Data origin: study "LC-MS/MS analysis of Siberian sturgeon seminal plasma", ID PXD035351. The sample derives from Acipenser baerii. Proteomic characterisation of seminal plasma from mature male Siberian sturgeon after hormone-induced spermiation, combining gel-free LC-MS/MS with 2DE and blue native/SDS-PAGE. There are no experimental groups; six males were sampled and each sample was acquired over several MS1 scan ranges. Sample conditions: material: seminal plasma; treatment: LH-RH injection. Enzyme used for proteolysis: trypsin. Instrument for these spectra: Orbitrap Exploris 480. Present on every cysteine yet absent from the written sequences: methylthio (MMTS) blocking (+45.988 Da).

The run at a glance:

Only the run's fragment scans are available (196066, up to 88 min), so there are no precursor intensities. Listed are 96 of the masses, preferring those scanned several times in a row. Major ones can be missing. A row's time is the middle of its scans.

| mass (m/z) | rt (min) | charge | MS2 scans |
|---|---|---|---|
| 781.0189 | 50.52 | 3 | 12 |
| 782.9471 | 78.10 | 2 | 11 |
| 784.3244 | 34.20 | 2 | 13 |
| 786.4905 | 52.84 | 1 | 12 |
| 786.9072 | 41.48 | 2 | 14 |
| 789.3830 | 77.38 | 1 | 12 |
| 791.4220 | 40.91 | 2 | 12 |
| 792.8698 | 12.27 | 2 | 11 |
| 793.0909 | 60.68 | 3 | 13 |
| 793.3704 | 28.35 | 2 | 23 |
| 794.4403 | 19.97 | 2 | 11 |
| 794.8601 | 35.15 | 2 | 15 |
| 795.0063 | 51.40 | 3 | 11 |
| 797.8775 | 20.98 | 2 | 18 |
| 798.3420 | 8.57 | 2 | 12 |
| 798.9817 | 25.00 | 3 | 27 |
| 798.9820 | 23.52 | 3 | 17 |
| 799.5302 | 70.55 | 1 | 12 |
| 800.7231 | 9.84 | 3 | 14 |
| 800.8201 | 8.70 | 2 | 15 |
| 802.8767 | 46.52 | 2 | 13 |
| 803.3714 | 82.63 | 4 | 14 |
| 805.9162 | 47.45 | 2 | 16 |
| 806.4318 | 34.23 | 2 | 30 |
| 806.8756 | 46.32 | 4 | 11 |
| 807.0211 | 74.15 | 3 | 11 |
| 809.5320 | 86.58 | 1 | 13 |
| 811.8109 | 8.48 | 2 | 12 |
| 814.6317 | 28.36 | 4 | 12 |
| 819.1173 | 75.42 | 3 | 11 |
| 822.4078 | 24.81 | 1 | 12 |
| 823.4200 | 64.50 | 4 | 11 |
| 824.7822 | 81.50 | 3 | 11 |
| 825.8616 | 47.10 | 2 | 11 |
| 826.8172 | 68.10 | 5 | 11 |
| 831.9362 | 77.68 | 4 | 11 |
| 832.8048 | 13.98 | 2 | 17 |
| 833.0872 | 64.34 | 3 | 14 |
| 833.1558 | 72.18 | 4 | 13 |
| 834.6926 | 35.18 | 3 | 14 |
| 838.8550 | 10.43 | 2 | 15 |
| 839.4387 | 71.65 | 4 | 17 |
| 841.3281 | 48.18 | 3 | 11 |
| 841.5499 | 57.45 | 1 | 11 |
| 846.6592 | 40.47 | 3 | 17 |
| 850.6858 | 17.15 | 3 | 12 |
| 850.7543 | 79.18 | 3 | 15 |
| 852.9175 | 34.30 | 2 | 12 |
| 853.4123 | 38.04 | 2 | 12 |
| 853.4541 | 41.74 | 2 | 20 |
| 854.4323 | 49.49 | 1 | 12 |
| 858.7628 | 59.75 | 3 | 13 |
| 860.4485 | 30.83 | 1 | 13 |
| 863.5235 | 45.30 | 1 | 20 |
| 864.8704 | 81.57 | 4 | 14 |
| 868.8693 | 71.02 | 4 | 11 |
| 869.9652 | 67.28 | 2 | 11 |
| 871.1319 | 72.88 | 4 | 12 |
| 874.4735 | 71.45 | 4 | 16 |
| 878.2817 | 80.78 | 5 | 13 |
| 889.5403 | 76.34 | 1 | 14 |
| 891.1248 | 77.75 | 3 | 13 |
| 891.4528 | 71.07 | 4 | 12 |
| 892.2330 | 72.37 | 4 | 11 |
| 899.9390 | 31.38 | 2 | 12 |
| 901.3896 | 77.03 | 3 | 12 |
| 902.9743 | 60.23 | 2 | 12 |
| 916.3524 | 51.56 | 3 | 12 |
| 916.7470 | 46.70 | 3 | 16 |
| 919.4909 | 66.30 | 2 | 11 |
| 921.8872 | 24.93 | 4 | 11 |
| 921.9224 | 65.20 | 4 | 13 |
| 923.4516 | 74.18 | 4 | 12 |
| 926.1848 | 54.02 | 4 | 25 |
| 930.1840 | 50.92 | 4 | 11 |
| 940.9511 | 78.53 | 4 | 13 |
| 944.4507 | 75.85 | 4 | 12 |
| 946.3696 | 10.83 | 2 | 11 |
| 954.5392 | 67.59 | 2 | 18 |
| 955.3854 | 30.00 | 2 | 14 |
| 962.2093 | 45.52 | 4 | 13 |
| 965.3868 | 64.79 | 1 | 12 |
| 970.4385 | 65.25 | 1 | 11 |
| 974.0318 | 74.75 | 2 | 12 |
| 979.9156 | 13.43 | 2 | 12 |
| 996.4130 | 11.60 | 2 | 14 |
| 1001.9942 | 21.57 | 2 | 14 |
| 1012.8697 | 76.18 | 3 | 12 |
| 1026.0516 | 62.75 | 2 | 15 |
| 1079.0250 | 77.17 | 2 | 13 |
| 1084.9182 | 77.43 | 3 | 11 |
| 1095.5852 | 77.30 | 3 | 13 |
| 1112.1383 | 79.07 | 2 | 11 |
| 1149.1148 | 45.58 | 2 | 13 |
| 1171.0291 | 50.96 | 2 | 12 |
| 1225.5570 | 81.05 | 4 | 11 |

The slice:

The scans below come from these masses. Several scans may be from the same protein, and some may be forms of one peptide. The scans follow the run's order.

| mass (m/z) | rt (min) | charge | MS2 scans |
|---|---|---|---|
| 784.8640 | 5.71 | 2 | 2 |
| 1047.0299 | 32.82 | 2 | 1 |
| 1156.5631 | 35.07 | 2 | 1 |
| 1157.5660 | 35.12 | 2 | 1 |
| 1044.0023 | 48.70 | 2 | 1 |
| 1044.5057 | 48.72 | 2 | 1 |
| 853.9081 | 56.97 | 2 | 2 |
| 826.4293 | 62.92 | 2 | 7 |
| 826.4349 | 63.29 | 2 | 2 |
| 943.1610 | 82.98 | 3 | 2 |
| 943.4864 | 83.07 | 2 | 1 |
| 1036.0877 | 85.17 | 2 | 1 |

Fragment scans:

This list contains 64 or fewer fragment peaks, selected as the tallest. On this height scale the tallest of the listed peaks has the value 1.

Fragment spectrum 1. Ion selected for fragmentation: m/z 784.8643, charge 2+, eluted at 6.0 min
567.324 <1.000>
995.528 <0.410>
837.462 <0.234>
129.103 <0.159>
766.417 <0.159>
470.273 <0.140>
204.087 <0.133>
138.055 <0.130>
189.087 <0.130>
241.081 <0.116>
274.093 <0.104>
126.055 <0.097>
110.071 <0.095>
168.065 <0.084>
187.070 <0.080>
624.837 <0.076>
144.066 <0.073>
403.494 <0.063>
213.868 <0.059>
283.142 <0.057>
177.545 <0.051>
Proposed sequence: EEEGEGTAAQPPPTR
ID confidence: fairly high
Alternative assignments: none
Assignments:
ion	m/z
int(EG)	187.070
b2-H2O	241.081
y4	470.273
y5	567.324
y7	766.417
y8	837.462
y10	995.528

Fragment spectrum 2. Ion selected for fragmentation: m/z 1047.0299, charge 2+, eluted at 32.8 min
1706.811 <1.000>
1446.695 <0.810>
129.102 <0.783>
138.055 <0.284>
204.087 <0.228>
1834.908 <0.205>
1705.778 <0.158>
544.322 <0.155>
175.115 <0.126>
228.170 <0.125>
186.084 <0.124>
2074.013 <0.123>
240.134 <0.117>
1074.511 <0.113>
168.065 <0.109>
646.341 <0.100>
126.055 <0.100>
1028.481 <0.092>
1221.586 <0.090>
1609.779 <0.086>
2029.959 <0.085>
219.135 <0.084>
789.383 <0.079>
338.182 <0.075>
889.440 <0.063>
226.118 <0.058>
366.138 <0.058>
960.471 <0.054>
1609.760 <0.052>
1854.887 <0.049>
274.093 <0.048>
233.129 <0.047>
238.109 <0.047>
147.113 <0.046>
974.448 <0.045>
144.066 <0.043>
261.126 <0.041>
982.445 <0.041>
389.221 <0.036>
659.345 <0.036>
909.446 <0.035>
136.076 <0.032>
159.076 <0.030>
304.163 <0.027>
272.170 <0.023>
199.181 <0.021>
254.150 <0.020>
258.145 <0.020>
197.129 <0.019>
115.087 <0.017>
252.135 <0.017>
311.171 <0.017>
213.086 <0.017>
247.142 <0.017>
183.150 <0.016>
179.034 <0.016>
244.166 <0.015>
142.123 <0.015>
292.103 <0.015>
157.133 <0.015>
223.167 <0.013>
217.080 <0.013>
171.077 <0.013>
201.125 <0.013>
Proposed sequence: GTVKPYPQFNATEDANALR selected as M+1
ID confidence: high
Alternative assignments: none
Assignments:
ion	m/z
Imm-Y	136.076
b2	159.076
int(TV)	201.125
int(PQ)	226.118
int(VK)	228.170
b3-H2O	240.134
b3	258.145
int(KPY)	389.221
y5	544.322
y6	659.345
y8	889.440
y16-NH3(2+)	909.446
y9	960.471
y10	1074.511
y11	1221.586
y13	1446.695
y14	1609.760
y15	1706.811
y16	1834.908

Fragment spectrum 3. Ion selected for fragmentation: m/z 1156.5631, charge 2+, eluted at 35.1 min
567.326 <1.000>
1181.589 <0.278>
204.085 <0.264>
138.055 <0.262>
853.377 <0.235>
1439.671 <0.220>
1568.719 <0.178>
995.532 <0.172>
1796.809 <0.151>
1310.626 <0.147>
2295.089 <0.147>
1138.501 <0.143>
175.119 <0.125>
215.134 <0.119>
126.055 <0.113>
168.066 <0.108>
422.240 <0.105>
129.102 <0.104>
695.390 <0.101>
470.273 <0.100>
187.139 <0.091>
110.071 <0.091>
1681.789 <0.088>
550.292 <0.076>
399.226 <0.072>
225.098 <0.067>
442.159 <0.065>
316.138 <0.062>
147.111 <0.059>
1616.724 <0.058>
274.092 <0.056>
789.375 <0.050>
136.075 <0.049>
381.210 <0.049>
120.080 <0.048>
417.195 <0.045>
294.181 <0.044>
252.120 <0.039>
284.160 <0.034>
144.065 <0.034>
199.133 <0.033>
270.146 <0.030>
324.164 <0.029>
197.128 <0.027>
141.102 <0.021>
Relative to scan 1, the neutral mass is about 743.40 Da heavier. The peaks in common include scan 1's y4, y5 and y10.
Proposed sequence: TLTTVDLEEEGEGTAAQPPPTR
ID confidence: high
Alternative assignments: none
Assignments:
ion	m/z
y1	175.119
b2-H2O	197.128
b4-H2O	399.226
int(TTVD)	417.195
y4	470.273
y5-NH3	550.292
y5	567.326
y6	695.390
y10	995.532
y12	1181.589
y13	1310.626
y14	1439.671
y15	1568.719
y16	1681.789
y17	1796.809

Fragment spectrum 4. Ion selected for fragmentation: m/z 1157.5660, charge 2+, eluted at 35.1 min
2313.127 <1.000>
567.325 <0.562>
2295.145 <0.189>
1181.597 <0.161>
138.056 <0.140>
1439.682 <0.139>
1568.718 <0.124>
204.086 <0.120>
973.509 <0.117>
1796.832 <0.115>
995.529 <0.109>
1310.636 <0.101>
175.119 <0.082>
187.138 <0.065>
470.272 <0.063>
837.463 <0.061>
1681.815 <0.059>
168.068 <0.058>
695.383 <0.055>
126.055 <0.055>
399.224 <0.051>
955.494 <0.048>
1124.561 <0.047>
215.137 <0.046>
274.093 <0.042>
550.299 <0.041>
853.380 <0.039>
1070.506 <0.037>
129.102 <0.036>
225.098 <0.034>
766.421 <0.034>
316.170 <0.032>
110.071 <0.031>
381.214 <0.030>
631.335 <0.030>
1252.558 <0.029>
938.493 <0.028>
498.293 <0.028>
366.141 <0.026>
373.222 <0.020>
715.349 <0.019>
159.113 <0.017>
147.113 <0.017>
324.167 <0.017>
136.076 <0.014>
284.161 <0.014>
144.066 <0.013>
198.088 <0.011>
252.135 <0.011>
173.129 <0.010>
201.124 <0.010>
Proposed sequence: TLTTVDLEEEGEGTAAQPPPTR selected as M+2
ID confidence: high
Alternative assignments: none
Assignments:
ion	m/z
int(TV-CO)	173.129
y1	175.119
int(TV)	201.124
b2	215.137
y3	373.222
b4-H2O	399.224
y4	470.272
b5-H2O	498.293
y5-NH3	550.299
y5	567.325
b6	631.335
y6	695.383
y7	766.421
y8	837.463
y9	938.493
y10	995.529
y11	1124.561
y12	1181.597
y13	1310.636
y14	1439.682
y15	1568.718
y16	1681.815
y17	1796.832

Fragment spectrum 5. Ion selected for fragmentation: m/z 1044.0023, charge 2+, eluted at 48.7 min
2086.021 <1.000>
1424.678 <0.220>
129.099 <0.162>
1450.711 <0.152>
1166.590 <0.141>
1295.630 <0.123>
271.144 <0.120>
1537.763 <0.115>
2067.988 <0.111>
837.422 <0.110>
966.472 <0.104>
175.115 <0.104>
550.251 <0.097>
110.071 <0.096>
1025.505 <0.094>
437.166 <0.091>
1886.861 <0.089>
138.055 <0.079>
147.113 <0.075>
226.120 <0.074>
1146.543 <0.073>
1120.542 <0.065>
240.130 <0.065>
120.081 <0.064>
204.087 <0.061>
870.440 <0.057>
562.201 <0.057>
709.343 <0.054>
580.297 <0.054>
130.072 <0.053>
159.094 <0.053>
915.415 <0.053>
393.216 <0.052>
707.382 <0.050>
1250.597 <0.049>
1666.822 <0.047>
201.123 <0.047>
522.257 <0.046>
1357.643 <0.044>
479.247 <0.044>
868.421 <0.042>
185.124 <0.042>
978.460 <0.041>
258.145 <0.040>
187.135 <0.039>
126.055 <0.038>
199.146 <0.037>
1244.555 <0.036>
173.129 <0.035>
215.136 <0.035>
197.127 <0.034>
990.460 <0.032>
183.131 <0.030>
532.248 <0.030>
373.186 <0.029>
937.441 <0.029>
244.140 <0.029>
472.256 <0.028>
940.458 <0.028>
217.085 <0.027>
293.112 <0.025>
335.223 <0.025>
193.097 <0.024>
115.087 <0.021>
Proposed sequence: ISGYEIEESIEKETSGSTK
ID confidence: high
Alternative assignments: none
Assignments:
ion	m/z
y1	147.113
a2	173.129
b2	201.123
b3-H2O	240.130
b3	258.145
int(SGYE)	437.166
y5	479.247
a5	522.257
b5-H2O	532.248
b5	550.251
y6	580.297
y7	709.343
y8	837.422
y9	966.472
y18-H2O(2+)	978.460
y11	1166.590
b11	1250.597
y12	1295.630
y13	1424.678
y14	1537.763
y15	1666.822
y17	1886.861

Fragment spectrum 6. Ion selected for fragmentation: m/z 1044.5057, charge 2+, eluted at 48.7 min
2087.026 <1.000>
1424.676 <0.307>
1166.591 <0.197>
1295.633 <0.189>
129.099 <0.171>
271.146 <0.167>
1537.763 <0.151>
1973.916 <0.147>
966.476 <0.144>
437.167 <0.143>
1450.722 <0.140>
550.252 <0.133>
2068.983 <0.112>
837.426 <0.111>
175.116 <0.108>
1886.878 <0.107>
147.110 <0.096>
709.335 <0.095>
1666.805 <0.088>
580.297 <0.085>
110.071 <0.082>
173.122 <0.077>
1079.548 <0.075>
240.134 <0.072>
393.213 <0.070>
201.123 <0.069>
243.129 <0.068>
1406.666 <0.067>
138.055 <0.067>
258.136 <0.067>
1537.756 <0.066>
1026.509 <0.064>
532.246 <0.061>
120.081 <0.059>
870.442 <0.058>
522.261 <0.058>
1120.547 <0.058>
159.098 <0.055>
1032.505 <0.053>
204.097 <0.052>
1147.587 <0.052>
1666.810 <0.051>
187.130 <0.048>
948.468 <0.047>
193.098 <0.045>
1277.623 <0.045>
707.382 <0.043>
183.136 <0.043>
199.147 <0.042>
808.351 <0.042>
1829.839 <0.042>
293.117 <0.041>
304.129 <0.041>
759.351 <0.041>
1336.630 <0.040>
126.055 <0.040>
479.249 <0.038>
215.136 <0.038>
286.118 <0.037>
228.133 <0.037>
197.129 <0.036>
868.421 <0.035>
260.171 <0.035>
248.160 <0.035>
Proposed sequence: ISGYEIEESIEKETSGSTK selected as M+1
ID confidence: high
Alternative assignments: none
Assignments:
ion	m/z
b2	201.123
b3-H2O	240.134
y2	248.160
int(SGYE)	437.167
y5	479.249
b5-H2O	532.246
b5	550.252
y6	580.297
y7	709.335
y8	837.426
y9-H2O	948.468
y9	966.476
y10	1079.548
y11	1166.591
y12-H2O	1277.623
y12	1295.633
y13-H2O	1406.666
y13	1424.676
y14	1537.756
y15	1666.805
y16	1829.839
y17	1886.878
y18	1973.916

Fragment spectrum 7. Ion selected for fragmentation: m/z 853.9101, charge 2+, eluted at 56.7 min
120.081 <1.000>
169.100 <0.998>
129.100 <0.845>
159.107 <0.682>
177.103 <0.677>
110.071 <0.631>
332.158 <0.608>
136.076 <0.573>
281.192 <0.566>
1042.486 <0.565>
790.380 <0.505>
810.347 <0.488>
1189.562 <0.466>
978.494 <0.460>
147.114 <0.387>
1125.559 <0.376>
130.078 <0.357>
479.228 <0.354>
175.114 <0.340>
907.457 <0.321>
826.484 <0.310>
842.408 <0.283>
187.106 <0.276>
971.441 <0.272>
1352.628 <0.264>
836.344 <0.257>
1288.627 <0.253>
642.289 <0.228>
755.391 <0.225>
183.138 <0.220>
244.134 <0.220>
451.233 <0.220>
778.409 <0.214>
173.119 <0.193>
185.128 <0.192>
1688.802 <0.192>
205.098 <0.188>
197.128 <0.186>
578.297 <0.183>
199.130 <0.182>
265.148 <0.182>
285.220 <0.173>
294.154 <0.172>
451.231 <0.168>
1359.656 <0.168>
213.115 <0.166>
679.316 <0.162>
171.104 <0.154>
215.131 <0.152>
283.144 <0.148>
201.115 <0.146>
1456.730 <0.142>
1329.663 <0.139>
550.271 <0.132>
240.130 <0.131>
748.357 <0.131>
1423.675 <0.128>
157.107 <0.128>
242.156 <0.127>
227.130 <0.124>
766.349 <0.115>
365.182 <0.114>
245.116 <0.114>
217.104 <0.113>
Proposed sequence: SVPAYFAESLYNAM[+15.9949]K
ID confidence: high
Alternative assignments: none
Assignments:
ion	m/z
Imm-F	120.081
Imm-Y	136.076
y1	147.114
b2-H2O	169.100
b2	187.106
y2	294.154
int(PAY)	332.158
y3	365.182
y4	479.228
y5-CH4SO	578.297
y5	642.289
y7-CH4SO	778.409
y7	842.408
y8-CH4SO	907.457
y8	971.441
y9-CH4SO	978.494
y9	1042.486
y10-CH4SO	1125.559
y10	1189.562
y11-CH4SO	1288.627
y11	1352.628
y12-CH4SO	1359.656
y12	1423.675

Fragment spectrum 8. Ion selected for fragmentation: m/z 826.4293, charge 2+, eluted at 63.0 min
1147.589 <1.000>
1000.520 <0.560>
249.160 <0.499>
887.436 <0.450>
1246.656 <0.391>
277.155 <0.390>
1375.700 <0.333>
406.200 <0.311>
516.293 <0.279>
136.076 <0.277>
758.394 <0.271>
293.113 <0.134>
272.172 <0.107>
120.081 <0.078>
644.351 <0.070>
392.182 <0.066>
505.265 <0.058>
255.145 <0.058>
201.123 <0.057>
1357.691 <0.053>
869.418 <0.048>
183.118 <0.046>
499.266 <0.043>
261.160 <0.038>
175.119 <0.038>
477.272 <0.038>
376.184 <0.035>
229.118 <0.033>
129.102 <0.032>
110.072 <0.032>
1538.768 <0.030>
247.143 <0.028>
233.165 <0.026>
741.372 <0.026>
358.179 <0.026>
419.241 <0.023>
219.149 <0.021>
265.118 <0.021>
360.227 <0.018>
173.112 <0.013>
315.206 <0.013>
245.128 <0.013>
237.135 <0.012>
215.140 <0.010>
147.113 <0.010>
Proposed sequence: LYEVFLENQPFPR
ID confidence: high
Alternative assignments: none
Assignments:
ion	m/z
Imm-F	120.081
Imm-Y	136.076
y1	175.119
int(EV-CO)	201.123
int(VF-CO)	219.149
int(EV)	229.118
int(FL-CO)	233.165
int(PF)	245.128
int(VF)	247.143
a2	249.160
y2-NH3	255.145
int(FL)	261.160
int(YE-CO)	265.118
y2	272.172
b2	277.155
int(YE)	293.113
int(VFL)	360.227
int(EVF)	376.184
int(YEV)	392.182
b3	406.200
y3	419.241
a4	477.272
y4-NH3	499.266
b4	505.265
y4	516.293
y5	644.351
y6-NH3	741.372
y6	758.394
y7-H2O	869.418
y7	887.436
y8	1000.520
y9	1147.589
y10	1246.656
y11-H2O	1357.691
y11	1375.700
y12	1538.768

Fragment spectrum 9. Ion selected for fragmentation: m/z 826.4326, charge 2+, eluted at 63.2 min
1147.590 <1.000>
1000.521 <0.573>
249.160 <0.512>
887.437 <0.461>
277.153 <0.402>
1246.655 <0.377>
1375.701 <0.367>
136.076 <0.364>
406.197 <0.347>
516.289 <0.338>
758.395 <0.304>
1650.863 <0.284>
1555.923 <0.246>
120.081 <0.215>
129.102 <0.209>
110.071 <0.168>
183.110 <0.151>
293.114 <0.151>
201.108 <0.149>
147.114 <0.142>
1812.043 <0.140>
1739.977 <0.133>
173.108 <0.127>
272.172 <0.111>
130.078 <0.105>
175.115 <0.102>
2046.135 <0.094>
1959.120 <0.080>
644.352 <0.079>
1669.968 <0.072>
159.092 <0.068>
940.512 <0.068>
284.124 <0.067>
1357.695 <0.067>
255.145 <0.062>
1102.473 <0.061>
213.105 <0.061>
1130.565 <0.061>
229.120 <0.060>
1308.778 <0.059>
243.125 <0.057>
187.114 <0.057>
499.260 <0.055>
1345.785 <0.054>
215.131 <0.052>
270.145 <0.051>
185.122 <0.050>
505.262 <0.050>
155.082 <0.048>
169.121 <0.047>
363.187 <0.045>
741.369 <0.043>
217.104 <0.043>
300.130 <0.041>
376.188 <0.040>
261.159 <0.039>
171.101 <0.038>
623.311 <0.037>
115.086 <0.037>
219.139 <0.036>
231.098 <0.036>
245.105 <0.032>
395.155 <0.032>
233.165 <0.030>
The same precursor as scan 8 and at about the same time. Shared peaks include scan 8's y4, y5, y6, y7, y8, y9, y10 and y11.
Proposed sequence: LYEVFLENQPFPR
ID confidence: high
Alternative assignments: none
Assignments:
ion	m/z
Imm-F	120.081
Imm-Y	136.076
int(EV)	229.120
int(FL-CO)	233.165
a2	249.160
y2-NH3	255.145
int(FL)	261.159
y2	272.172
b2	277.153
int(YE)	293.114
int(EVF)	376.188
b3	406.197
b4	505.262
y4	516.289
y5	644.352
y6-NH3	741.369
y6	758.395
y7	887.437
y8	1000.521
y9-NH3	1130.565
y9	1147.590
y10	1246.655
y11-H2O	1357.695
y11	1375.701
Another precursor seems to contribute: EATESFAANPILYRPVAVALDTK, charge 3, m/z 826.11; its peaks: y1 147.114, y3 363.187, y12 1345.785, y14 1555.923, y15 1669.968, y17 1812.043, y19 2046.135

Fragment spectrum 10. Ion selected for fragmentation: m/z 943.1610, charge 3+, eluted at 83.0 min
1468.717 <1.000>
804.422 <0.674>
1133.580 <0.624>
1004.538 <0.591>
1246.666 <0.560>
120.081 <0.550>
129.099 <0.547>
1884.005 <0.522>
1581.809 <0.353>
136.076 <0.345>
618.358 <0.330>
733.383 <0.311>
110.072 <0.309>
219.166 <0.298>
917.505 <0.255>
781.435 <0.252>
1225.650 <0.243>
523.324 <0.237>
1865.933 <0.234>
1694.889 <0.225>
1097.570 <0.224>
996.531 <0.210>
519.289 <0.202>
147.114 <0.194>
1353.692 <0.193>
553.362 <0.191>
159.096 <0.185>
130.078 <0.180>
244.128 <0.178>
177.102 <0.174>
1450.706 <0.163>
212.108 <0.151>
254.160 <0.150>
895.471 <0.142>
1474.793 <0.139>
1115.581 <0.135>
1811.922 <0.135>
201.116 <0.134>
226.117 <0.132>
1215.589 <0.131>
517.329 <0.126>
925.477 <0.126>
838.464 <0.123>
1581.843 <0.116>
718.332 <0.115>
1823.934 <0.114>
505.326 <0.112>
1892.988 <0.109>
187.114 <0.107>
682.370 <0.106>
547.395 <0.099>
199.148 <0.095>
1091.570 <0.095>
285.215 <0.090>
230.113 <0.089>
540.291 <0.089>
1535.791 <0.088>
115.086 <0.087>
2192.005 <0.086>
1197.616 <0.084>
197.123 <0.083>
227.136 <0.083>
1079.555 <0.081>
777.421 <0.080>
Proposed sequence: RPPPSFVGGTTQQDILESIADVGSTVR
ID confidence: high
Alternative assignments: none
Assignments:
ion	m/z
Imm-F	120.081
int(VGS-H2O)	226.117
int(TQ)	230.113
int(VGS)	244.128
b2	254.160
y5	519.289
b11-H2O(2+)	540.291
y6	618.358
b6	682.370
y7	733.383
b7	781.435
y8	804.422
b8	838.464
b9	895.471
y9	917.505
b10	996.531
y10	1004.538
b11-H2O	1079.555
b11	1097.570
y11-H2O	1115.581
y11	1133.580
b12	1225.650
y12	1246.666
b13	1353.692
b14-H2O	1450.706
b14	1468.717
y14	1474.793
b15	1581.809
b16	1694.889
b17	1823.934

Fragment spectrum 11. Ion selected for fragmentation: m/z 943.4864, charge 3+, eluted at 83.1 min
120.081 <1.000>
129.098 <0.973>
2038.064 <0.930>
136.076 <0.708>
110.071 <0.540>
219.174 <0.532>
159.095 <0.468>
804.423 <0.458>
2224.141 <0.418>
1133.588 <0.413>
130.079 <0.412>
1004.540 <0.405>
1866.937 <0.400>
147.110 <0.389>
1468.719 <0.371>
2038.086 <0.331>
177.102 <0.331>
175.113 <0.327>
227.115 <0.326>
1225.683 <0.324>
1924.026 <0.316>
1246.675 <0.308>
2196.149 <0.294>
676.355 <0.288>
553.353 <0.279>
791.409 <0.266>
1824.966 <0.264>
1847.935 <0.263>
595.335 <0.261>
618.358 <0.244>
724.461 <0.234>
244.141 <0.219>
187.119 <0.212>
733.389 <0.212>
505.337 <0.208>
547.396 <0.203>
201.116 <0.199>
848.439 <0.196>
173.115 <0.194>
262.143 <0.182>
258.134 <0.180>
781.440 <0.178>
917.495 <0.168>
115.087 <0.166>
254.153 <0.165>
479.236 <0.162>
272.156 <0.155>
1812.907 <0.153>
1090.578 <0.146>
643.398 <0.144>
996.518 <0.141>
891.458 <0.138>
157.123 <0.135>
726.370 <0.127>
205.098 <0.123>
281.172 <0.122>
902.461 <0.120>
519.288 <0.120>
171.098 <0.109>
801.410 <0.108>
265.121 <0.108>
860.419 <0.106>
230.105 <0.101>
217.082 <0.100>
Proposed sequence: RPPPSFVGGTTQQDILESIADVGSTVR selected as M+1
ID confidence: fairly high
Alternative assignments: none
Assignments:
ion	m/z
Imm-F	120.081
y5	519.288
y6	618.358
y7	733.389
b7	781.440
b15(2+)	791.409
y8	804.423
y9	917.495
b10	996.518
y10	1004.540
y11	1133.588
y12	1246.675
b14	1468.719

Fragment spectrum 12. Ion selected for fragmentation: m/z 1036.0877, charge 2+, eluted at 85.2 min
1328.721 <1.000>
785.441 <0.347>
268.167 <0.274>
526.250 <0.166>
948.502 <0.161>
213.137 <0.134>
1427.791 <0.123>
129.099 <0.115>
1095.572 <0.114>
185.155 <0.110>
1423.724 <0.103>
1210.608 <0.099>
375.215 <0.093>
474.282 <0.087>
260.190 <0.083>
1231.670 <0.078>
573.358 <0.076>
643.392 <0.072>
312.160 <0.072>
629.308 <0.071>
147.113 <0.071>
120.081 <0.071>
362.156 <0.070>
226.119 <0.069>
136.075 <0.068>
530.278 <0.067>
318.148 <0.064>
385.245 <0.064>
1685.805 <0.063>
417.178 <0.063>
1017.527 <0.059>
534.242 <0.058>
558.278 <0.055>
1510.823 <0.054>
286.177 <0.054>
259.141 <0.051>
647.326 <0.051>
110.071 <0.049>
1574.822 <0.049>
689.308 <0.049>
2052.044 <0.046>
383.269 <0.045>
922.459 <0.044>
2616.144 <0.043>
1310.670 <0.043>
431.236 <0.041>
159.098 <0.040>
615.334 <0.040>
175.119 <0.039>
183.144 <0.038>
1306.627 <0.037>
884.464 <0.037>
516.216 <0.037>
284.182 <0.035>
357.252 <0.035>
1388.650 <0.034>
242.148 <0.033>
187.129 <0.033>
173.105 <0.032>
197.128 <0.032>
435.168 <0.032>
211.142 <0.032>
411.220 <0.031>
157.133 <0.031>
Proposed sequence: VIIGLM[+15.9949]VPPVLYDVQELR selected as M+1
ID confidence: fairly high
Alternative assignments: none
Assignments:
ion	m/z
Imm-Y	136.075
y1	175.119
int(GLM[+15.9949])	318.148
b4	383.269
int(IGLM[+15.9949])	431.236
b6	643.392
y7	922.459
y8-H2O	1017.527
y10	1231.670
y11	1328.721
y12	1427.791
y13-CH4SO	1510.823
y13	1574.822

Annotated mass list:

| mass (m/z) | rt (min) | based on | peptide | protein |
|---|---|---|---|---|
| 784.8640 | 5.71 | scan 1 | EEEGEGTAAQPPPTR | Prss23 |
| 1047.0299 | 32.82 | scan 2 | GTVKPYPQFNATEDANALR selected as M+1 | Annexin (A0A444UKB2) |
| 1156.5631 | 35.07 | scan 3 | TLTTVDLEEEGEGTAAQPPPTR | Prss23 |
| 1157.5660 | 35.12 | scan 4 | TLTTVDLEEEGEGTAAQPPPTR selected as M+2 | Prss23 |
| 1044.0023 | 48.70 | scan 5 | ISGYEIEESIEKETSGSTK | Annexin (A0A444UKB2) |
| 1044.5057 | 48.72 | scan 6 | ISGYEIEESIEKETSGSTK selected as M+1 | Annexin (A0A444UKB2) |
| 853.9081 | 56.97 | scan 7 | SVPAYFAESLYNAM[+15.9949]K | Annexin (A0A444UKB2) |
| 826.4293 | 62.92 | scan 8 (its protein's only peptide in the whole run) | LYEVFLENQPFPR | Slc9c1 (rests on one peptide) |
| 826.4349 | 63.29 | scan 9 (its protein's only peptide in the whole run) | LYEVFLENQPFPR | Slc9c1 (rests on one peptide) |
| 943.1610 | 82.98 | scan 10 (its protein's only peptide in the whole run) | RPPPSFVGGTTQQDILESIADVGSTVR | Arachidonate 15-lipoxygenase B (A0A444USI1) (rests on one peptide) |
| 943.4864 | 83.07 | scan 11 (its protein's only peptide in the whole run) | RPPPSFVGGTTQQDILESIADVGSTVR selected as M+1 | Arachidonate 15-lipoxygenase B (A0A444USI1) (rests on one peptide) |
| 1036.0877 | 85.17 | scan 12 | VIIGLM[+15.9949]VPPVLYDVQELR selected as M+1 | Annexin (A0A444UKB2) |

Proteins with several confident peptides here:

- Scans 1, 3 and 4: 2 peptides of Serine protease (Prss23, A0AAD8D5U7, Acipenser oxyrinchus). These scans cover residues 101-122 of its 390 residues.
- Scans 2, 5, 6, 7 and 12: 4 peptides of Annexin (EOD39_12750, A0A444UKB2, Acipenser ruthenus). These scans cover residues 209-227, 282-299, 416-434 and 446-460 of its 520 residues.